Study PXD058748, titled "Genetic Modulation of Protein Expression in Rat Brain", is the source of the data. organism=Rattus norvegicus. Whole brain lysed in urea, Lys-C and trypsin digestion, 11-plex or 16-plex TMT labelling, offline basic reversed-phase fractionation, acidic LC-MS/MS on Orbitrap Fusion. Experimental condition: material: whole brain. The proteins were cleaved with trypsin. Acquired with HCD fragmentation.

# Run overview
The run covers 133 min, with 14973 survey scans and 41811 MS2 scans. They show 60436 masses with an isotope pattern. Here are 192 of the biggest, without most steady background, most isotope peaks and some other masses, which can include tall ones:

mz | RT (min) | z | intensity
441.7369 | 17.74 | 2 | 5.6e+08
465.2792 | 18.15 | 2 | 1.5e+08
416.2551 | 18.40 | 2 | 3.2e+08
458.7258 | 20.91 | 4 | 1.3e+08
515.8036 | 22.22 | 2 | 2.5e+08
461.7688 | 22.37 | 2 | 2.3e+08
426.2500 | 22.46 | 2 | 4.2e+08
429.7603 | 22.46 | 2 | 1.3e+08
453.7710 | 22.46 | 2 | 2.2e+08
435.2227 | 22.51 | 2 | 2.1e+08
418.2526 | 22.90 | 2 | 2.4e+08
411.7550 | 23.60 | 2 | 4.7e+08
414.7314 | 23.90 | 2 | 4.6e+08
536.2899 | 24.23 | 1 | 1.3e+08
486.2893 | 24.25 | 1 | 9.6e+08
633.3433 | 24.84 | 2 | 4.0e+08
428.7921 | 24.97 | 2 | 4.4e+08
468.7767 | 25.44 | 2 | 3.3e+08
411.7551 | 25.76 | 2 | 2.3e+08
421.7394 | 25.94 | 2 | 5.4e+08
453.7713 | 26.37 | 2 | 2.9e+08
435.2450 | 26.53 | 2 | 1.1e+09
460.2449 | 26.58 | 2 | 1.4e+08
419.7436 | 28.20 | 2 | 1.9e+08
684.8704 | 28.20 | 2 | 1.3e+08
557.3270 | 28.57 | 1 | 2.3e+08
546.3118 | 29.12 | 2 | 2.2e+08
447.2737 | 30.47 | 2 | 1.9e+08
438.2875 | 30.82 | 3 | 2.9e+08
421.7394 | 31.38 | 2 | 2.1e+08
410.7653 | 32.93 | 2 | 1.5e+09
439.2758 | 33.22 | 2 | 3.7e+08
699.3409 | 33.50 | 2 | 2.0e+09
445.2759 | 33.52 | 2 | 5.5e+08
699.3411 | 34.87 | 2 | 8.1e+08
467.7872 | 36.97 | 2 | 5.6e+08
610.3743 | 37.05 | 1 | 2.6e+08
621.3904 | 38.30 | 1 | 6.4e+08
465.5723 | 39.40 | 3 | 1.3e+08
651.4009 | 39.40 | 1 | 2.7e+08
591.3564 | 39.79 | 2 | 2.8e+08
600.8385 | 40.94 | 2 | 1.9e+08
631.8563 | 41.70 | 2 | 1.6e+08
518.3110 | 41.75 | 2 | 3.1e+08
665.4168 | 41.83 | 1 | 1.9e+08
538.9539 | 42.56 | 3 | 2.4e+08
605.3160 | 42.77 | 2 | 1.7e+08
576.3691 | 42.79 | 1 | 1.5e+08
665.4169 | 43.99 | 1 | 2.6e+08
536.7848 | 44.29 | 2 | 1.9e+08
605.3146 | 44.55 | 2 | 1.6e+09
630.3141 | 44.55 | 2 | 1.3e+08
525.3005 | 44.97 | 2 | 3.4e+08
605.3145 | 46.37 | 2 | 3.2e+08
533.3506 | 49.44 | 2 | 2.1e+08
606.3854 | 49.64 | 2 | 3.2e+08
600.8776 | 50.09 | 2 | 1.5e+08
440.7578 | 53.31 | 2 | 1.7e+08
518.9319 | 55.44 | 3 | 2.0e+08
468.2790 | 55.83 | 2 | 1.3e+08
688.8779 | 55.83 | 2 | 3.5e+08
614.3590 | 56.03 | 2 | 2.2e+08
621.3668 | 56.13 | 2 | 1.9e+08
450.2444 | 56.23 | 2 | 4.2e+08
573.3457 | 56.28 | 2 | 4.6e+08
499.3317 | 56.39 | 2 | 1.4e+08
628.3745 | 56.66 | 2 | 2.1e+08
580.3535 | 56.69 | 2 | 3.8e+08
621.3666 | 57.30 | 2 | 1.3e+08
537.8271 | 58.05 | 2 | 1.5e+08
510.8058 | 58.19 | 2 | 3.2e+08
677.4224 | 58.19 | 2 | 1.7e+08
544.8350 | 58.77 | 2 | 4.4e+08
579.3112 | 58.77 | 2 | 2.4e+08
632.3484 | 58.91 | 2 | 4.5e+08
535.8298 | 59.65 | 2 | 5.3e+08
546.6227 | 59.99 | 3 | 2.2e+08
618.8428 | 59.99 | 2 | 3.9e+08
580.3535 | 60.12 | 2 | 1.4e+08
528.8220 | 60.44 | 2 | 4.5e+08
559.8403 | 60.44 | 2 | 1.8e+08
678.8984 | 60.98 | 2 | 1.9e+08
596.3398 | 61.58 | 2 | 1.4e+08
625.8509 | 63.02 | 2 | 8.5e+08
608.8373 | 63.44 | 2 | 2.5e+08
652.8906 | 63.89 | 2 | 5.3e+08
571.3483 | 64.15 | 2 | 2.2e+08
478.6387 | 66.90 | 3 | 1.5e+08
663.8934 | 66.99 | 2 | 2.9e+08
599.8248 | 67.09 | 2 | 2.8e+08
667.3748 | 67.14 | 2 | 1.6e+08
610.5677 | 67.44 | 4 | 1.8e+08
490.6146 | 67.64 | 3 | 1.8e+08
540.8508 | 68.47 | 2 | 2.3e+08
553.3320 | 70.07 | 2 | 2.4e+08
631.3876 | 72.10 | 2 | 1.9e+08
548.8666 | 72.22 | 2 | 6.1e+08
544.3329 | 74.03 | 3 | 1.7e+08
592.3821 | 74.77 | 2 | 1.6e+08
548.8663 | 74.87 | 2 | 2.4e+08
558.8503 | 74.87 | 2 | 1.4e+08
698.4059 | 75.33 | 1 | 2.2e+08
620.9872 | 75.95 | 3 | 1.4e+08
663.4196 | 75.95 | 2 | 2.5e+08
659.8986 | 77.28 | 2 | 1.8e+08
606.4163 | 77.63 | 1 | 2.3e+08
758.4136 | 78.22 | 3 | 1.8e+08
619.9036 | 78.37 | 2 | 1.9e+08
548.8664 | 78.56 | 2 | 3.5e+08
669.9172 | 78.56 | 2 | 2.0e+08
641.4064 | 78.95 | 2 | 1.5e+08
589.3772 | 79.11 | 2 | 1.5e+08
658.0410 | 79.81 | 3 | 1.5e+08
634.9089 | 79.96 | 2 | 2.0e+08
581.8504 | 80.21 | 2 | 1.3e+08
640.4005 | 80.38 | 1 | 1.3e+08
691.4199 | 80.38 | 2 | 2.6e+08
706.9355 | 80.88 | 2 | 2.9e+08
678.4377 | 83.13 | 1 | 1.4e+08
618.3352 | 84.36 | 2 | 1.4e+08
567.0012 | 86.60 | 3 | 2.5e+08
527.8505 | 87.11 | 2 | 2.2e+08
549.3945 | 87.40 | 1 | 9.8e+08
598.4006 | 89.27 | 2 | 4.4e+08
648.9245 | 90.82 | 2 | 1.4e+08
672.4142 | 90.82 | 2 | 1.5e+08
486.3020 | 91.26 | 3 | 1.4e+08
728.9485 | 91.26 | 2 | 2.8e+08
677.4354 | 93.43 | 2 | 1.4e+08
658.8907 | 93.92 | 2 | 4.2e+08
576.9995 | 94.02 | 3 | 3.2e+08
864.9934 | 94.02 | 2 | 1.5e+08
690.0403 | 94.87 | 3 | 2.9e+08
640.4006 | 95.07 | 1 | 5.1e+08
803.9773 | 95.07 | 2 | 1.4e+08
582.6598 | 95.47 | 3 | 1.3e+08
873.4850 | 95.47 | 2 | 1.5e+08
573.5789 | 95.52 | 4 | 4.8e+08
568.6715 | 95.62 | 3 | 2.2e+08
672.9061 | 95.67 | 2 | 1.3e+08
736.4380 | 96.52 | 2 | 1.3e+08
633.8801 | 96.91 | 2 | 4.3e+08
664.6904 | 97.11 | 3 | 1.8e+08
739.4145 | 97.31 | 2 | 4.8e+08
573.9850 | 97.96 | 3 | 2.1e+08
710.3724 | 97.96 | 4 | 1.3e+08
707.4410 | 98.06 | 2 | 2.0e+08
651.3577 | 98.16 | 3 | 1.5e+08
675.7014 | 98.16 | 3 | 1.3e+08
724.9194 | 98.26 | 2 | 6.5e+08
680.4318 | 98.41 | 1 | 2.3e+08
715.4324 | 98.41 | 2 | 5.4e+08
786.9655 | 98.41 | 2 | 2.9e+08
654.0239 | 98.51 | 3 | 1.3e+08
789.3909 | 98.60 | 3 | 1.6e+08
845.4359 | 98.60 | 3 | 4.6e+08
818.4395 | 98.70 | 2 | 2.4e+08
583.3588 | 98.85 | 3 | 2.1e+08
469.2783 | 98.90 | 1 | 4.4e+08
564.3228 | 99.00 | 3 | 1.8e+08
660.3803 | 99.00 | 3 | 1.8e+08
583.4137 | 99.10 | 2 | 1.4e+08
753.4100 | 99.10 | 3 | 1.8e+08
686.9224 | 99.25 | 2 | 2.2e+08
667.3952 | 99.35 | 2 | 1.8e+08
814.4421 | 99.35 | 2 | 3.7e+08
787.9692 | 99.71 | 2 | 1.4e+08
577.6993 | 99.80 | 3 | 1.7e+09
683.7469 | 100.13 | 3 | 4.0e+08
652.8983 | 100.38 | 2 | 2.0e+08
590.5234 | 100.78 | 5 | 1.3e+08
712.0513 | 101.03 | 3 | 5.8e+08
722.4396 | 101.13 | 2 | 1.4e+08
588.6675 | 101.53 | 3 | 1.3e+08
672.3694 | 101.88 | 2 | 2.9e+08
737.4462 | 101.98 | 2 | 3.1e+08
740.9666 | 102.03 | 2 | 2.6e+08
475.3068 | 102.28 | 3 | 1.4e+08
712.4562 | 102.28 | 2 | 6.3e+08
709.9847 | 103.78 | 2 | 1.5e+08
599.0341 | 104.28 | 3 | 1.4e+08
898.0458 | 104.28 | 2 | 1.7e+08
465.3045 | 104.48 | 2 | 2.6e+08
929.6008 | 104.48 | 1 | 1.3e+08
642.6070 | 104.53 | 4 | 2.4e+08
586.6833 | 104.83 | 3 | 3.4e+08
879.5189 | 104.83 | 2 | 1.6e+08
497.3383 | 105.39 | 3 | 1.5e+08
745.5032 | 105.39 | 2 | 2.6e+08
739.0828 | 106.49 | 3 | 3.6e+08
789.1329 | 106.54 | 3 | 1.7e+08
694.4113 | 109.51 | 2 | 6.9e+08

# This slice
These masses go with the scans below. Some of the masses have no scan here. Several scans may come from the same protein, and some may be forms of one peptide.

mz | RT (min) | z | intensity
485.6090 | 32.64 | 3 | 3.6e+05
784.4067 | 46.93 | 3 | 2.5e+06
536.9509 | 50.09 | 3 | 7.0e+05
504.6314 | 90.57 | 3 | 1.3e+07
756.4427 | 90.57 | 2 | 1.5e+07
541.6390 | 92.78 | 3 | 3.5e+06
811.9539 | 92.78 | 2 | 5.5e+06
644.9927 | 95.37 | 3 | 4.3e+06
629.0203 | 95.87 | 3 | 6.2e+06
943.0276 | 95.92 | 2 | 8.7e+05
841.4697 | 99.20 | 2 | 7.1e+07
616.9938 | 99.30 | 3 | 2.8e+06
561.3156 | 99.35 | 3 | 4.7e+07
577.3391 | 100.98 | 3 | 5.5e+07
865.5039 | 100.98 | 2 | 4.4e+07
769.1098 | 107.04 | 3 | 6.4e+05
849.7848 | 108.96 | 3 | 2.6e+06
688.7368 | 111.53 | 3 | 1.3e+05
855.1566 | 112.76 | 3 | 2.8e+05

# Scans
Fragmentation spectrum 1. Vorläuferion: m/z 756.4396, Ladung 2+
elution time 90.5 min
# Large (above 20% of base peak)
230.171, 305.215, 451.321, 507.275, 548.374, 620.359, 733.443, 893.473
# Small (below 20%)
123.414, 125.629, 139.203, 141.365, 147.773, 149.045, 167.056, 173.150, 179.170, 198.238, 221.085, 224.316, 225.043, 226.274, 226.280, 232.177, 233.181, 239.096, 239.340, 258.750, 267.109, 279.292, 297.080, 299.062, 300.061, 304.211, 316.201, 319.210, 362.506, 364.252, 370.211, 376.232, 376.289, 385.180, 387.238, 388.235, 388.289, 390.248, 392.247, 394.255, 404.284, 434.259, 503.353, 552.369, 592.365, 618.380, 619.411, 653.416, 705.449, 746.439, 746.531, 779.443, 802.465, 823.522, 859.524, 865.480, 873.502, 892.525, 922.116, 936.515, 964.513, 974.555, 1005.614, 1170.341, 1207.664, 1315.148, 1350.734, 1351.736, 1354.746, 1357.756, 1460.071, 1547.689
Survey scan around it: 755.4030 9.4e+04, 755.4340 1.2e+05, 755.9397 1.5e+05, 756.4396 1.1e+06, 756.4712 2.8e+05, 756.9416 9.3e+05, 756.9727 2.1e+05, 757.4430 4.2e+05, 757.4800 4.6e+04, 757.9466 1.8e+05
Best match: [TMTpro]-SDLIC[Carbamidomethyl]APK[TMTpro] (confident, 99%)
Assigned peaks: {"548.374": "y2", "507.275": "b2", "620.359": "b3", "733.443": "b4", "893.473": "b5", "305.215": "whole tag", "451.321": "y1", "779.443": "y4", "964.513": "b6", "619.411": "y3", "592.365": "a3", "392.247": "b1", "865.480": "a5", "936.515": "a6", "705.449": "a4", "892.525": "y5", "364.252": "a1", "1005.614": "y6"}

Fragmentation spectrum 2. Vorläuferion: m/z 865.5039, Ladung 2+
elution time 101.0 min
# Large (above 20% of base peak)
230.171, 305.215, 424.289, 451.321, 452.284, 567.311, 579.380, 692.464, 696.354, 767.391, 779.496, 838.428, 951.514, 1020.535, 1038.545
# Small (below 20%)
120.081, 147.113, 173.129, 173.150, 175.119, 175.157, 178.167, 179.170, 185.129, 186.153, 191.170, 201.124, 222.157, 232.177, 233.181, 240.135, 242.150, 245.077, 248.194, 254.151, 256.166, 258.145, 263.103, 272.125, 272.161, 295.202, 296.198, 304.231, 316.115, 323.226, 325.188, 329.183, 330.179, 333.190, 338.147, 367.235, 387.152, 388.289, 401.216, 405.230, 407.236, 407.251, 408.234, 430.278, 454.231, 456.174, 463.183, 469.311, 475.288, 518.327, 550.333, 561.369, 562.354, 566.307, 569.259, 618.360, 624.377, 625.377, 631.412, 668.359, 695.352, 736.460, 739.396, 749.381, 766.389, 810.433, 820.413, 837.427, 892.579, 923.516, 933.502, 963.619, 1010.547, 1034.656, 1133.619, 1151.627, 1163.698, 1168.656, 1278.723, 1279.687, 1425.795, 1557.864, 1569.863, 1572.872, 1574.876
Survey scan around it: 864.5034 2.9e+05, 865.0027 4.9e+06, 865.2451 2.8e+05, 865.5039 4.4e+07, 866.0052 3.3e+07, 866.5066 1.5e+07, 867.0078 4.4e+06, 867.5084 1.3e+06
Best match: [TMTpro]-FDEAALSIQK[TMTpro] (confident, 99%)
Assigned peaks: {"838.428": "b5", "767.391": "b4", "567.311": "b2", "451.321": "y1", "696.354": "b3", "305.215": "whole tag", "951.514": "b6", "779.496": "y4", "579.380": "y2", "1020.535": "b7-H2O", "452.284": "b1", "424.289": "a1", "1038.545": "b7", "692.464": "y3", "668.359": "a3", "739.396": "a4", "562.354": "y2-NH3", "1133.619": "b8-H2O", "892.579": "y5", "810.433": "a5", "316.115": "DEA internal", "963.619": "y6", "387.152": "DEAA internal", "923.516": "a6", "561.369": "y2-H2O", "1034.656": "y7", "1010.547": "a7", "1163.698": "y8", "245.077": "DE internal", "1279.687": "b9", "201.124": "LS internal", "242.150": "IQ internal", "173.129": "LS-CO internal", "120.081": "immonium F", "933.502": "b6-H2O", "1151.627": "b8", "272.125": "EAA internal", "254.151": "ALS-H2O internal", "329.183": "SIQ internal", "272.161": "ALS internal", "185.129": "AL internal", "1278.723": "y9", "820.413": "b5-H2O", "749.381": "b4-H2O", "256.166": "AAL internal"}

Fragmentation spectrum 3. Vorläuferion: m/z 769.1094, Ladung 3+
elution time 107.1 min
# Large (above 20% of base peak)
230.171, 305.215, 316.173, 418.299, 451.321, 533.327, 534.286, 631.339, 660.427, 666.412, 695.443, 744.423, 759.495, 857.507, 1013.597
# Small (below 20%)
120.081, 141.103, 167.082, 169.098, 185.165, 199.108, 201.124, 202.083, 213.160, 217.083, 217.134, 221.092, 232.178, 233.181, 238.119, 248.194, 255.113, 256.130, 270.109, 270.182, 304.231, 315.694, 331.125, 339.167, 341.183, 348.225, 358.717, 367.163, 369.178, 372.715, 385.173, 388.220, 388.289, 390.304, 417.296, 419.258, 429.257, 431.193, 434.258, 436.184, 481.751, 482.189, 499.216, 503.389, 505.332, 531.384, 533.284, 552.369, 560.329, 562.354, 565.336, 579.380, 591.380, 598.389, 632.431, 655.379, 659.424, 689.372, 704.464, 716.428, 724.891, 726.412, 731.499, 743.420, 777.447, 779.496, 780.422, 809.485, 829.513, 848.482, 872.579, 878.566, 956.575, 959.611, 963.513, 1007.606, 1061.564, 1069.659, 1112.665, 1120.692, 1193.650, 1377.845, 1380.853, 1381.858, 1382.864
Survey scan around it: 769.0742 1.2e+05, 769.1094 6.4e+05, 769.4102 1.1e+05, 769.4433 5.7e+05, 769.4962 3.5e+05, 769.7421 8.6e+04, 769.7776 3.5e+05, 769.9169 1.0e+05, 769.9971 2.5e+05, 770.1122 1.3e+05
Best match: [TMTpro]-NDPLLVGVPASENPFK[TMTpro] (confident, 99%)
Assigned peaks: {"744.423": "b4", "534.286": "b2", "451.321": "y1", "695.443": "y3", "857.507": "b5", "305.215": "whole tag", "631.339": "b3", "1013.597": "b7", "169.098": "PA internal", "598.389": "y2", "716.428": "a4", "141.103": "PA-CO internal", "256.130": "PAS internal", "419.258": "b1", "809.485": "y4", "956.575": "b6", "1193.650": "y8", "238.119": "PAS-H2O internal", "385.173": "PASE internal", "829.513": "a5", "348.225": "y3 2+", "120.081": "immonium F", "499.216": "PASEN internal", "185.165": "LV-CO internal", "1112.665": "b8", "213.160": "LV internal", "270.182": "LVG internal", "217.083": "SE internal", "331.125": "SEN internal", "726.412": "b4-H2O"}
Probably co-isolated: [TMTpro]-EVPFADLSNMEIGM[Oxidation]K[TMTpro], charge 3, m/z 769.08; its peaks: b2 533.327, y3 655.379, b4 777.447, b5 848.482, b6 963.513

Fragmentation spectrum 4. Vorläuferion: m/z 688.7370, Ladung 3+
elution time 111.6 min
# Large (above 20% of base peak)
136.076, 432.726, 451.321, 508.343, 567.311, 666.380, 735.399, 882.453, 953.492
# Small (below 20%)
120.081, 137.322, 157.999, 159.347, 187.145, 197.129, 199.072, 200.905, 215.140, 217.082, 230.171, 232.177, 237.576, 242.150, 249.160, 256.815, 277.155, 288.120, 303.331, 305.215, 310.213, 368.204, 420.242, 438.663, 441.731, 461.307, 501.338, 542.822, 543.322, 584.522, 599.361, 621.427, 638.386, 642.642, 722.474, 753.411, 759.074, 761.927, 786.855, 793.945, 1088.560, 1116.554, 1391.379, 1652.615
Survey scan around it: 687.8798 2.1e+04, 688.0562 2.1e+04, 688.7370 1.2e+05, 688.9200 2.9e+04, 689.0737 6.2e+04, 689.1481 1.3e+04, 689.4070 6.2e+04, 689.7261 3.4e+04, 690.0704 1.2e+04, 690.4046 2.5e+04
Best match: [TMTpro]-DFVSEAYLLTLGK[TMTpro] (possible, 60%) / [TMTpro]-DFVSEAYLITLGK[TMTpro] (possible, 40%)
I/L variants: identical fragment masses.
Assigned peaks (best match): {"136.076": "immonium Y", "508.343": "y2", "953.492": "b6", "882.453": "b5", "666.380": "b3", "567.311": "b2", "735.399": "b4-H2O", "451.321": "y1", "420.242": "b1", "753.411": "b4", "1116.554": "b7", "199.072": "SE-H2O internal", "722.474": "y4", "187.145": "LT-CO internal", "305.215": "whole tag", "249.160": "YL-CO internal", "197.129": "LT-H2O internal", "217.082": "SE internal", "621.427": "y3", "120.081": "immonium F", "277.155": "YL internal", "215.140": "LT internal", "638.386": "a3", "288.120": "SEA internal", "1088.560": "a7"}

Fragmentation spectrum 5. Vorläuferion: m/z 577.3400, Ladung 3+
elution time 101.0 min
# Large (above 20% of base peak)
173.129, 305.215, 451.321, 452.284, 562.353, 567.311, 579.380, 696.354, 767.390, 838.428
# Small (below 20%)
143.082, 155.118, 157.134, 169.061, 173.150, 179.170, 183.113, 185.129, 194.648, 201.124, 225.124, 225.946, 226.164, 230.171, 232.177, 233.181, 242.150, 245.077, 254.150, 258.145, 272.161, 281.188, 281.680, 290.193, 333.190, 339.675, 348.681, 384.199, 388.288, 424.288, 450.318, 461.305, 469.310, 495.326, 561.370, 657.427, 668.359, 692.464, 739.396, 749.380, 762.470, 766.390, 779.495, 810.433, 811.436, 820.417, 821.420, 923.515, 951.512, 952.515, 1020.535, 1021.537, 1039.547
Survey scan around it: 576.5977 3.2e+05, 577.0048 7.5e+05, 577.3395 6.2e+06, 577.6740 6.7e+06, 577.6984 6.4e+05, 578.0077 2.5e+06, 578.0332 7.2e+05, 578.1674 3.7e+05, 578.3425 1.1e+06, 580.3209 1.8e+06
Same neutral mass as scan 2, at another charge and at about the same time. Recurring here: scan 2's b3, b4, b5, b6, y1, y2, y3 and y4.
Best match: [TMTpro]-FDEAALSIQK[TMTpro] (confident, 99%)
Assigned peaks: {"767.390": "b4", "696.354": "b3", "451.321": "y1", "838.428": "b5", "579.380": "y2", "567.311": "b2", "173.129": "LS-CO internal", "562.353": "y2-NH3", "305.215": "whole tag", "452.284": "b1", "739.396": "a4", "254.150": "ALS-H2O internal", "281.680": "y2-NH3 2+", "201.124": "LS internal", "1020.535": "b7-H2O", "668.359": "a3", "183.113": "LS-H2O internal", "810.433": "a5", "561.370": "y2-H2O", "692.464": "y3", "779.495": "y4", "226.164": "y1 2+", "157.134": "AL-CO internal", "424.288": "a1", "951.512": "b6", "245.077": "DE internal", "272.161": "ALS internal", "242.150": "IQ internal", "185.129": "AL internal", "749.380": "b4-H2O", "820.417": "b5-H2O", "923.515": "a6", "762.470": "y4-NH3", "143.082": "AA internal", "290.193": "y2 2+"}

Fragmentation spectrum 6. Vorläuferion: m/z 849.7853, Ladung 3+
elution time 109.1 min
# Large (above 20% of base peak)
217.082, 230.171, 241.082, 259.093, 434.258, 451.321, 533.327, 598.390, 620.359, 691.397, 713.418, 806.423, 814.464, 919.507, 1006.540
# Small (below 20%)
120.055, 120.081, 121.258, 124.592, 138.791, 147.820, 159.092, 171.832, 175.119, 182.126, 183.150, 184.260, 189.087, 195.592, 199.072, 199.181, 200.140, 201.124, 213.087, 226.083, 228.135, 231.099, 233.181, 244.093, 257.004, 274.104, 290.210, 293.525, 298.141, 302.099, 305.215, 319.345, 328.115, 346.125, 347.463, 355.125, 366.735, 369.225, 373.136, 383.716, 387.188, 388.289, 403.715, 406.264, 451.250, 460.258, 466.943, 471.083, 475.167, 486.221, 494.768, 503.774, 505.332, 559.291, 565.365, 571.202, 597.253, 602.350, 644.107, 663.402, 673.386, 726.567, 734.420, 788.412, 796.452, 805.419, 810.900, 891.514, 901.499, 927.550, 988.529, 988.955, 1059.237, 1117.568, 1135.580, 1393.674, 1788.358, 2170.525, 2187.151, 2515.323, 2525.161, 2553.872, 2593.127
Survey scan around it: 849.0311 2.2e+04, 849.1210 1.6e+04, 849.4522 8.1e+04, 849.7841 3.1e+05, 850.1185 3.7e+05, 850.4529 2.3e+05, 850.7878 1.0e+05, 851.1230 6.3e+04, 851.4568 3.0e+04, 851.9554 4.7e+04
Best match: [TMTpro]-EVSADLSEEENLLTDFK[TMTpro] (confident, 99%)
Assigned peaks: {"806.423": "b5", "598.390": "y2", "451.321": "y1", "919.507": "b6", "814.464": "y4", "533.327": "b2", "691.397": "b4", "620.359": "b3", "434.258": "b1", "713.418": "y3", "241.082": "EE-H2O internal", "259.093": "EE internal", "1006.540": "b7", "217.082": "SE internal", "305.215": "whole tag", "1135.580": "b8", "346.125": "SEE internal", "927.550": "y5", "189.087": "SE-CO internal", "988.529": "b7-H2O", "201.124": "LS internal", "673.386": "b4-H2O", "355.125": "EEN-H2O internal", "602.350": "b3-H2O", "200.140": "NL-CO internal", "226.083": "EN-H2O internal", "244.093": "EN internal", "788.412": "b5-H2O", "199.072": "SE-H2O internal", "663.402": "a4", "228.135": "NL internal", "796.452": "y4-H2O", "328.115": "SEE-H2O internal", "505.332": "a2", "891.514": "a6", "120.081": "immonium F", "373.136": "EEN internal", "406.264": "a1", "1393.674": "b10", "1117.568": "b8-H2O", "475.167": "SEEE internal", "274.104": "SAD internal", "901.499": "b6-H2O", "486.221": "EENL internal", "387.188": "SADL internal", "231.099": "EE-CO internal"}

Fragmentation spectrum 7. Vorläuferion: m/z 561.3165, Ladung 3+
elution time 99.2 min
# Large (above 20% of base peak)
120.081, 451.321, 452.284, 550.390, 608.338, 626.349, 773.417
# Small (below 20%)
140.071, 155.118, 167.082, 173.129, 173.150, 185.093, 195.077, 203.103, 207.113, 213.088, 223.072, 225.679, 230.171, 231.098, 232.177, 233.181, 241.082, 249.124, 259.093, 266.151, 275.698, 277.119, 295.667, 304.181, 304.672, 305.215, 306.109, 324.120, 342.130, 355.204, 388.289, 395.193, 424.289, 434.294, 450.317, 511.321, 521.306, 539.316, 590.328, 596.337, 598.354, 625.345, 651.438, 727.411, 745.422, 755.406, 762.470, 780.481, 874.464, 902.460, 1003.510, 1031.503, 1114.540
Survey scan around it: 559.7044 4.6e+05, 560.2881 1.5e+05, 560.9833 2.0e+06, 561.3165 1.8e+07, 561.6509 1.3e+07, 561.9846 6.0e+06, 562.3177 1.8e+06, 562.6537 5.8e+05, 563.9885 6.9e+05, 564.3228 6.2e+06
Best match: [TMTpro]-FSSFEETVK[TMTpro] (confident, 99%)
Assigned peaks: {"451.321": "y1", "120.081": "immonium F", "626.349": "b3", "608.338": "b3-H2O", "773.417": "b4", "550.390": "y2", "452.284": "b1", "539.316": "b2", "902.460": "b5", "745.422": "a4", "305.215": "whole tag", "241.082": "EE-H2O internal", "598.354": "a3", "651.438": "y3", "755.406": "b4-H2O", "213.088": "ET-H2O internal", "259.093": "EE internal", "424.289": "a1", "521.306": "b2-H2O", "277.119": "FE internal", "1031.503": "b6", "874.464": "a5", "231.098": "ET internal", "249.124": "FE-CO internal", "780.481": "y4", "762.470": "y4-H2O", "1114.540": "b7-H2O", "511.321": "a2", "434.294": "y1-NH3", "203.103": "ET-CO internal", "1003.510": "a6", "275.698": "y2 2+"}

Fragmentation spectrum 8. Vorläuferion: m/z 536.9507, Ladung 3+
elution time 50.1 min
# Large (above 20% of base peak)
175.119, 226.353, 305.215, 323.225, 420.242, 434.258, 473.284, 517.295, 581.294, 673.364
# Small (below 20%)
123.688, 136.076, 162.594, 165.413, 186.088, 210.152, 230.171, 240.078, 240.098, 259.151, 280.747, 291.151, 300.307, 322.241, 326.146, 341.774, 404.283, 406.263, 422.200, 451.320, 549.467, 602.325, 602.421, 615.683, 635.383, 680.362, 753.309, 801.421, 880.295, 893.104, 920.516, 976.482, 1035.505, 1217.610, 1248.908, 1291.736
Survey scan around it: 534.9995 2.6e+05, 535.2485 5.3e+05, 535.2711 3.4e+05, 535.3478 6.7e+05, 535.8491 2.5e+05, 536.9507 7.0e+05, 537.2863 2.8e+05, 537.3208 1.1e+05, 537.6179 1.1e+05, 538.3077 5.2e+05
Best match: [TMTpro]-EM[Oxidation]VQQAELGQR (confident, 99%)
Assigned peaks: {"434.258": "b1", "581.294": "b2", "175.119": "y1", "305.215": "whole tag", "673.364": "y6", "473.284": "y4", "517.295": "b2-CH4SO", "801.421": "y7", "406.263": "a1", "186.088": "GQ internal", "602.325": "y5", "680.362": "b3"}

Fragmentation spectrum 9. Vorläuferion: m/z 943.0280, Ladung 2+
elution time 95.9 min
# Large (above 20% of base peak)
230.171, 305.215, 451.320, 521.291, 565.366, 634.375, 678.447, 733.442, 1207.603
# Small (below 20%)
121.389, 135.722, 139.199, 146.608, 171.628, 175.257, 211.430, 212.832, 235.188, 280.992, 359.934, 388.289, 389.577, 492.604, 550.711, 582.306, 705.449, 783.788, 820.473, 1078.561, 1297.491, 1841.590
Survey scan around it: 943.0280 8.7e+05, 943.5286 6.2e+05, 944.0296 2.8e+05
Best match: [TMTpro]-TDLVSEEELNK[TMTpro] (confident, 99%)
Assigned peaks: {"521.291": "b2", "634.375": "b3", "305.215": "whole tag", "733.442": "b4", "451.320": "y1", "678.447": "y3", "1207.603": "b8", "565.366": "y2", "1078.561": "b7", "705.449": "a4", "820.473": "b5"}

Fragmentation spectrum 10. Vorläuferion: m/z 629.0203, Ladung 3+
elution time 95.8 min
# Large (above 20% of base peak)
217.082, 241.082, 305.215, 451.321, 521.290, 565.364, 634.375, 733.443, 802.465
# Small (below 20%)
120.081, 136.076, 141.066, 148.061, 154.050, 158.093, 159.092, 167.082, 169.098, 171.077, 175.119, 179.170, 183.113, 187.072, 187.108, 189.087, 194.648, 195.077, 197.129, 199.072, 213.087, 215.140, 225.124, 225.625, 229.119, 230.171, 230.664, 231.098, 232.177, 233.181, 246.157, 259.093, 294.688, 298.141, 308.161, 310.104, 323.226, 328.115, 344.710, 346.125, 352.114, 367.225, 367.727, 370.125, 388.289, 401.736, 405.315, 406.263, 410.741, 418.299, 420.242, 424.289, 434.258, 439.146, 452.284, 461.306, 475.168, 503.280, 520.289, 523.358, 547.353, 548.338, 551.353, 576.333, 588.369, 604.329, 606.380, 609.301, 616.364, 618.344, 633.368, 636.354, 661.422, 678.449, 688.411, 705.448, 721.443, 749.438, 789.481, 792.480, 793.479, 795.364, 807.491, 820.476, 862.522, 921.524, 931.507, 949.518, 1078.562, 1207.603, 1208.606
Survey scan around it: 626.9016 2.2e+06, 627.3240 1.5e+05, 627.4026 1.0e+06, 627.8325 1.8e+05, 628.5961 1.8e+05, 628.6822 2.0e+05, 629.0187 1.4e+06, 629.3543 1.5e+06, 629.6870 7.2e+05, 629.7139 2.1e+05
Same neutral mass as scan 9, at another charge and at about the same time. The peaks in common include scan 9's b3, b4, b5, b7, b8, y1, y2 and y3.
Best match: [TMTpro]-TDLVSEEELNK[TMTpro] (confident, 99%)
Assigned peaks: {"634.375": "b3", "521.290": "b2", "565.364": "y2", "733.443": "b4", "451.321": "y1", "217.082": "SE internal", "305.215": "whole tag", "241.082": "EE-H2O internal", "802.465": "b5-H2O", "259.093": "EE internal", "189.087": "SE-CO internal", "678.449": "y3", "820.476": "b5", "548.338": "y2-NH3", "199.072": "SE-H2O internal", "606.380": "a3", "346.125": "SEE internal", "406.263": "b1", "949.518": "b6", "705.448": "a4", "328.115": "SEE-H2O internal", "231.098": "EE-CO internal", "169.098": "VS-H2O internal", "931.507": "b6-H2O", "1078.562": "b7", "807.491": "y4", "661.422": "y3-NH3", "1208.606": "b8 isotope", "1207.603": "b8", "187.108": "VS internal", "921.524": "a6", "503.280": "b2-H2O", "792.480": "a5", "475.168": "SEEE internal", "789.481": "y4-H2O", "229.119": "DL internal", "547.353": "y2-H2O", "616.364": "b3-H2O"}

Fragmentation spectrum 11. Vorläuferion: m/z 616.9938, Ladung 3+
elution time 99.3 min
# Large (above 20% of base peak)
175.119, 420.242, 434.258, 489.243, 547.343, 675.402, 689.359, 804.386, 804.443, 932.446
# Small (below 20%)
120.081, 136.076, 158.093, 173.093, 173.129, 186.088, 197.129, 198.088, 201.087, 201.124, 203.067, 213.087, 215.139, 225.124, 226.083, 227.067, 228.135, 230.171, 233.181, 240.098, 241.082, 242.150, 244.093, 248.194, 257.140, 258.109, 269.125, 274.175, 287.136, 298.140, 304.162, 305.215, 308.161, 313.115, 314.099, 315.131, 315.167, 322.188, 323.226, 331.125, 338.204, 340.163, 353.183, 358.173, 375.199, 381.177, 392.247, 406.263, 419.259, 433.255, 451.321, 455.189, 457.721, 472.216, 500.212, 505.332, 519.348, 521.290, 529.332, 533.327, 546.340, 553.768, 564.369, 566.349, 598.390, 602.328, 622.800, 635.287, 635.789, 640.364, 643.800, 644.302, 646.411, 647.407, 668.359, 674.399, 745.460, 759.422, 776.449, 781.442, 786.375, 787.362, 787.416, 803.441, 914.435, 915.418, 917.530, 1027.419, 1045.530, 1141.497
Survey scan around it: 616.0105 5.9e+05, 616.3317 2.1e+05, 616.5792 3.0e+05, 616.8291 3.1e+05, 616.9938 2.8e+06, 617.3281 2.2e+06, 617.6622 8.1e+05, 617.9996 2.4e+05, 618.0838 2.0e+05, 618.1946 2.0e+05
Best match: [TMTpro]-ELQELQDSLNAER (confident, 99%)
Assigned peaks: {"434.258": "b1", "547.343": "b2", "804.443": "b4", "675.402": "b3", "689.359": "y6", "175.119": "y1", "804.386": "y7", "932.446": "y8", "489.243": "y4", "776.449": "a4", "915.418": "y8-NH3", "406.263": "a1", "305.215": "whole tag", "472.216": "y4-NH3", "519.348": "a2", "602.328": "y5", "375.199": "y3", "158.093": "y1-NH3", "647.407": "a3", "244.093": "QD internal", "1045.530": "y9", "242.150": "LQ internal", "914.435": "y8-H2O", "287.136": "y2-NH3", "304.162": "y2", "529.332": "b2-H2O", "313.115": "QDS-H2O internal", "787.416": "b4-NH3", "457.721": "y8-H2O 2+", "173.129": "SL-CO internal", "186.088": "NA internal", "358.173": "y3-NH3", "201.087": "AE internal", "258.109": "QE internal", "228.135": "LN internal", "786.375": "y7-H2O", "917.530": "b5", "315.167": "SLN internal", "240.098": "QE-H2O internal", "331.125": "QDS internal", "203.067": "DS internal", "201.124": "SL internal", "315.131": "NAE internal", "787.362": "y7-NH3", "173.093": "AE-CO internal"}

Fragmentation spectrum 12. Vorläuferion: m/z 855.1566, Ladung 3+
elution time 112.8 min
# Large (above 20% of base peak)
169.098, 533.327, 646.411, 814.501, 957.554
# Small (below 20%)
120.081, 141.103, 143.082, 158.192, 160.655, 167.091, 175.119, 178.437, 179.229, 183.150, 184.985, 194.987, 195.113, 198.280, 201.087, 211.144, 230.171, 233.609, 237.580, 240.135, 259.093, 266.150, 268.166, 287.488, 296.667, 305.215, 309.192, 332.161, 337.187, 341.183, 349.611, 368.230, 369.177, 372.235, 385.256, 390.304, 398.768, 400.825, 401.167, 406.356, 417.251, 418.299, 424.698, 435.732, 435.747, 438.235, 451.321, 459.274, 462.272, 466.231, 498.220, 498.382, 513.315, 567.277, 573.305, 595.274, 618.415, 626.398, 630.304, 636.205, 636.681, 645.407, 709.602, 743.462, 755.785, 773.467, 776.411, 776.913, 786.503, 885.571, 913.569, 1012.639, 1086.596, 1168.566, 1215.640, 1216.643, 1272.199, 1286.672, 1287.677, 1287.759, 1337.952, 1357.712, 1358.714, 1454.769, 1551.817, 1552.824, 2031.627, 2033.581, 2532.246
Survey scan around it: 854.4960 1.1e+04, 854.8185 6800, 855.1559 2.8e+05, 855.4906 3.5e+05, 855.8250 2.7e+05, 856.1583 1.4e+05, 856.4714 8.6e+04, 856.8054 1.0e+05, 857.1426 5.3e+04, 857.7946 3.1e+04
Best match: [TMTpro]-LDIPAVVPPAAEEPSFLQPLR (confident, 99%)
Assigned peaks: {"533.327": "b2", "646.411": "b3", "814.501": "b5", "957.554": "y8", "169.098": "PA internal", "913.569": "b6", "141.103": "PA-CO internal", "1454.769": "y13", "595.274": "PPAAEE internal", "1552.824": "y14 isotope", "385.256": "y3", "776.913": "y14 2+ isotope", "240.135": "PAA internal", "418.299": "b1", "1086.596": "y9", "743.462": "b4", "1551.817": "y14", "266.150": "PPA internal", "1287.677": "y11 isotope", "618.415": "a3", "776.411": "y14 2+", "175.119": "y1", "369.177": "PAAE internal", "1286.672": "y11", "337.187": "PPAA internal", "1358.714": "y12 isotope", "466.231": "PPAAE internal", "195.113": "PP internal", "390.304": "a1", "1012.639": "b7", "1357.712": "y12", "368.230": "y3-NH3", "786.503": "a5", "498.220": "PAAEE internal", "120.081": "immonium F", "332.161": "PSF internal", "513.315": "y4", "305.215": "whole tag", "268.166": "PAV internal", "183.150": "IP-CO internal", "773.467": "y6", "885.571": "a6", "573.305": "PSFLQ internal", "201.087": "AE internal", "143.082": "AA internal", "1215.640": "y10", "259.093": "EE internal", "626.398": "y5", "401.167": "AAEE internal", "211.144": "IP internal"}

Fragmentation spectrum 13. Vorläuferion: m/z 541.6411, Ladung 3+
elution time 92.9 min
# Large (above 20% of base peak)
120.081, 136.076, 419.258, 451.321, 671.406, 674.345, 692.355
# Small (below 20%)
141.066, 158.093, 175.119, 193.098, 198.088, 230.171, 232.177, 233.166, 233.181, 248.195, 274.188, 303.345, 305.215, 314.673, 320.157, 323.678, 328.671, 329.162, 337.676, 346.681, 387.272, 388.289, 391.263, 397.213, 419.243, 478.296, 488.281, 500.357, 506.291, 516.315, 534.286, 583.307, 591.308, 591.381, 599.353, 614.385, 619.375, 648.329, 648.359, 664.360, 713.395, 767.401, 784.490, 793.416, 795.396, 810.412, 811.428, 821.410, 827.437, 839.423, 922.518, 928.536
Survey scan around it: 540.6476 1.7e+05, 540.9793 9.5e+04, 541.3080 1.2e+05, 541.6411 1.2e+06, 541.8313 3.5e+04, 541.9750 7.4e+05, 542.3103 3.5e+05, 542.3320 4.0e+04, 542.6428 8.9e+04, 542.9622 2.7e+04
Best match: [TMTpro]-NDGTFIGYK[TMTpro] (confident, 99%)
Assigned peaks: {"120.081": "immonium F", "692.355": "b4", "451.321": "y1", "671.406": "y3", "674.345": "b4-H2O", "136.076": "immonium Y", "419.258": "b1", "591.308": "b3", "506.291": "a2", "534.286": "b2", "839.423": "b5", "811.428": "a5", "664.360": "a4", "614.385": "y2", "305.215": "whole tag", "784.490": "y4", "821.410": "b5-H2O", "391.263": "a1"}

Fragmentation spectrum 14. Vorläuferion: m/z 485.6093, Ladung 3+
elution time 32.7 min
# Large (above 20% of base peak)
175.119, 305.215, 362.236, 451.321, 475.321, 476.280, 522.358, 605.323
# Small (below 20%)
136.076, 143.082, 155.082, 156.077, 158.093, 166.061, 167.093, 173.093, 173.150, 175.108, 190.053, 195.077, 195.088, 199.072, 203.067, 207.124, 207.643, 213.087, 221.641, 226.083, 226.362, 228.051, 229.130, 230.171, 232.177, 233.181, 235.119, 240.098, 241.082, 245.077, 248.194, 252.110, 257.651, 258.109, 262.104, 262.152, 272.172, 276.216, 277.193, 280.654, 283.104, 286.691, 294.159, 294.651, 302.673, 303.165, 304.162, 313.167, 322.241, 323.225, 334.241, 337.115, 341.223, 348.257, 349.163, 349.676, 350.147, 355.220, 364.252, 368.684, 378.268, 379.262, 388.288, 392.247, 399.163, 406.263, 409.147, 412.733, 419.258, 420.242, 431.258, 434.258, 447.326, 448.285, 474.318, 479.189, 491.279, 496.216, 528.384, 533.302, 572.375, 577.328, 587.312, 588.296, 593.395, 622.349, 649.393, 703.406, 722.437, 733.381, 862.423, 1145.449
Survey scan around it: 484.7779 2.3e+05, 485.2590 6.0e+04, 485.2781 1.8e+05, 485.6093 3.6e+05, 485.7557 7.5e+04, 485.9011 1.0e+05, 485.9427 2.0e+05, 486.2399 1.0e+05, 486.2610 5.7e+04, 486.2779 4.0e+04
Best match: [TMTpro]-GNEQEAAK[TMTpro] (probable, 95%)
Assigned peaks: {"451.321": "y1", "476.280": "b2", "362.236": "b1", "305.215": "whole tag", "522.358": "y2", "605.323": "b3", "593.395": "y3", "733.381": "b4", "577.328": "a3", "448.285": "a2", "722.437": "y4", "862.423": "b5", "334.241": "a1", "587.312": "b3-H2O", "588.296": "b3-NH3"}

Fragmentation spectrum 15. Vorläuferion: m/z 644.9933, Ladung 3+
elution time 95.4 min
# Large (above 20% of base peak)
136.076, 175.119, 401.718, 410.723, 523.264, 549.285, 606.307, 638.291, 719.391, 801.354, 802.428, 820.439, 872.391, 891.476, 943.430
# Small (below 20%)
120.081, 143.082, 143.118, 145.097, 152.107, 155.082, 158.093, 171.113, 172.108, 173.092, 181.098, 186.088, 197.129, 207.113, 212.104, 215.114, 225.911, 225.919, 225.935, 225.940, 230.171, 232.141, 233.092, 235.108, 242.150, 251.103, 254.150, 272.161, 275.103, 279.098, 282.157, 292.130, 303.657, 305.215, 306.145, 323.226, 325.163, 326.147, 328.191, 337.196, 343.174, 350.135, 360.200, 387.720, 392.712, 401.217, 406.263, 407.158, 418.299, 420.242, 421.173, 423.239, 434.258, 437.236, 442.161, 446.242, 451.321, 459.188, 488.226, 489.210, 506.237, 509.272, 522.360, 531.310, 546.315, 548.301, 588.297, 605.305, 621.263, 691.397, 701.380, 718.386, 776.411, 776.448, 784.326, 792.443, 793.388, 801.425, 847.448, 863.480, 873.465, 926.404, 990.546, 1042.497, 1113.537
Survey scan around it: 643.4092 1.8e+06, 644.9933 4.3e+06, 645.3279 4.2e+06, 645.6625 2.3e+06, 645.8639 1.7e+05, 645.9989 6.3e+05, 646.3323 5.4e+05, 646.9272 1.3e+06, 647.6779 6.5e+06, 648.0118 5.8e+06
Best match: [TMTpro]-EDGLTAVAAYDYQGR (confident, 99%)
Assigned peaks: {"606.307": "b3", "523.264": "y4", "802.428": "b5-H2O", "136.076": "immonium Y", "719.391": "b4", "943.430": "y8", "872.391": "y7", "891.476": "b6", "801.354": "y6", "549.285": "b2", "820.439": "b5", "638.291": "y5", "175.119": "y1", "691.397": "a4", "279.098": "YD internal", "171.113": "GL internal", "434.258": "b1", "873.465": "b6-H2O", "143.118": "GL-CO internal", "232.141": "y2", "350.135": "AYD internal", "251.103": "YD-CO internal", "292.130": "YQ internal", "1042.497": "y9", "305.215": "whole tag", "158.093": "y1-NH3", "360.200": "y3", "173.092": "TA internal", "343.174": "y3-NH3", "421.173": "AAYD internal", "145.097": "TA-CO internal", "207.113": "AY-CO internal", "506.237": "y4-NH3", "588.297": "b3-H2O", "143.082": "AA internal", "254.150": "GLT-H2O internal", "242.150": "AVA internal", "235.108": "AY internal", "784.326": "y6-NH3", "1113.537": "y10", "701.380": "b4-H2O", "155.082": "TA-H2O internal", "621.263": "y5-NH3", "215.114": "y2-NH3", "792.443": "a5", "272.161": "GLT internal", "407.158": "DYQ internal", "442.161": "YDY internal", "863.480": "a6", "990.546": "b7", "306.145": "AAY internal", "186.088": "QG internal", "406.263": "a1", "926.404": "y8-NH3"}

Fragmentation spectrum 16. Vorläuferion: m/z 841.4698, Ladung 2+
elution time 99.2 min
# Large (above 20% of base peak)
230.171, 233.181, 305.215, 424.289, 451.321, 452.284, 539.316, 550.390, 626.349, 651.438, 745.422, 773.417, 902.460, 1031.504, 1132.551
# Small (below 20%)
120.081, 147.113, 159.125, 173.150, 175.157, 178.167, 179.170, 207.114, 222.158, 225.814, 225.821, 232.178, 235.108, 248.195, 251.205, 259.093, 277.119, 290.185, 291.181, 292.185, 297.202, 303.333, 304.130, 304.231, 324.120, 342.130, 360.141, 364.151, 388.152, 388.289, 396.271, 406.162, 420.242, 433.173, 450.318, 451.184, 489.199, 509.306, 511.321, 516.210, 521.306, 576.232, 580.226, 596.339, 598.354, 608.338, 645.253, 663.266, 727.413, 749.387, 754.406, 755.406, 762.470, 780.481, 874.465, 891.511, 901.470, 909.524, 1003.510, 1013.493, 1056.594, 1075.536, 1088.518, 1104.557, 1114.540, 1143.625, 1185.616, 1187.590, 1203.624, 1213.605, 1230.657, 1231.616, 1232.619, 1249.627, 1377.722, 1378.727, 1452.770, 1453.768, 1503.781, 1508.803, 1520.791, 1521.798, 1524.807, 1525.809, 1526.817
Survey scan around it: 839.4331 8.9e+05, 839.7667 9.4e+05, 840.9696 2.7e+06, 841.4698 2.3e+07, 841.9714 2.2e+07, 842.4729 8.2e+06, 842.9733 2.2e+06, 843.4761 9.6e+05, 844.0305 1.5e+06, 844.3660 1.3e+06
Same neutral mass as scan 7, in a different charge state and at about the same time. Shared peaks include scan 7's b3, b4, b5, b6, y1, y2, y3 and y4.
Best match: [TMTpro]-FSSFEETVK[TMTpro] (confident, 99%)
Assigned peaks: {"451.321": "y1", "452.284": "b1", "305.215": "whole tag", "902.460": "b5", "424.289": "a1", "1031.504": "b6", "626.349": "b3", "651.438": "y3", "539.316": "b2", "550.390": "y2", "1132.551": "b7", "773.417": "b4", "745.422": "a4", "1114.540": "b7-H2O", "780.481": "y4", "608.338": "b3-H2O", "120.081": "immonium F", "909.524": "y5", "755.406": "b4-H2O", "874.465": "a5", "598.354": "a3", "1213.605": "b8-H2O", "511.321": "a2", "1003.510": "a6", "277.119": "FE internal", "1230.657": "y8", "1104.557": "a7", "762.470": "y4-H2O", "1056.594": "y6", "235.108": "SF internal", "1232.619": "b8 isotope", "1231.616": "b8", "342.130": "EET-H2O internal", "891.511": "y5-H2O", "1203.624": "a8", "521.306": "b2-H2O", "451.184": "SSFE internal", "259.093": "EE internal", "1143.625": "y7", "406.162": "FEE internal", "364.151": "SFE internal", "207.114": "SF-CO internal", "1013.493": "b6-H2O", "360.141": "EET internal", "388.152": "FEE-H2O internal"}

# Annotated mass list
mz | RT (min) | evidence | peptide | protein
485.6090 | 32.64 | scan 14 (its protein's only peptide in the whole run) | [TMTpro]-GNEQEAAK[TMTpro] | Thrap3 (rests on one peptide)
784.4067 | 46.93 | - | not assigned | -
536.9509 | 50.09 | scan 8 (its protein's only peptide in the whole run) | [TMTpro]-EM[Oxidation]VQQAELGQR | Hcn2 (rests on one peptide)
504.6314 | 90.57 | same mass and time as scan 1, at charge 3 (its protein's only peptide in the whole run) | [TMTpro]-SDLIC[Carbamidomethyl]APK[TMTpro] | Coro1c (rests on one peptide)
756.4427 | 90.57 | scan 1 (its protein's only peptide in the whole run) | [TMTpro]-SDLIC[Carbamidomethyl]APK[TMTpro] | Coro1c (rests on one peptide)
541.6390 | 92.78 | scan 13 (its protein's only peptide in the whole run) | [TMTpro]-NDGTFIGYK[TMTpro] | Akt1 (rests on one peptide)
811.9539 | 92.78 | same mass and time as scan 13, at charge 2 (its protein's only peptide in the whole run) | [TMTpro]-NDGTFIGYK[TMTpro] | Akt1 (rests on one peptide)
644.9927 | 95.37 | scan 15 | [TMTpro]-EDGLTAVAAYDYQGR | Plxna1
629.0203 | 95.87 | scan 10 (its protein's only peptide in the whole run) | [TMTpro]-TDLVSEEELNK[TMTpro] | Zng1 (rests on one peptide)
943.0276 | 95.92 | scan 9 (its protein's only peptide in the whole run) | [TMTpro]-TDLVSEEELNK[TMTpro] | Zng1 (rests on one peptide)
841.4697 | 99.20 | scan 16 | [TMTpro]-FSSFEETVK[TMTpro] | Ptprz1
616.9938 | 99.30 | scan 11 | [TMTpro]-ELQELQDSLNAER | Tpr
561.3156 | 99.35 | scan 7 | [TMTpro]-FSSFEETVK[TMTpro] | Ptprz1
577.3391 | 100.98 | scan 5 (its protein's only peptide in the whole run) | [TMTpro]-FDEAALSIQK[TMTpro] | Napg (rests on one peptide)
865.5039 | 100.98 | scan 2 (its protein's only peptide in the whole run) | [TMTpro]-FDEAALSIQK[TMTpro] | Napg (rests on one peptide)
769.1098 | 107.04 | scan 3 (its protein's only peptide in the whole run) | [TMTpro]-NDPLLVGVPASENPFK[TMTpro] | Gng7 (rests on one peptide)
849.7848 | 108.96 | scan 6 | [TMTpro]-EVSADLSEEENLLTDFK[TMTpro] | Ptprz1
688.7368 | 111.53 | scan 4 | [TMTpro]-DFVSEAYLLTLGK[TMTpro] (I or L uncertain) | Cyfip2
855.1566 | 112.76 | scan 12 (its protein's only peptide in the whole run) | [TMTpro]-LDIPAVVPPAAEEPSFLQPLR | Rhbdf1 (rests on one peptide)

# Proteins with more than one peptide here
- Scans 6, 7 and 16: 2 peptides of Receptor-type tyrosine-protein phosphatase zeta (Ptprz1, Q62656). These scans cover residues 163-171 and 570-586 of its 2316 residues.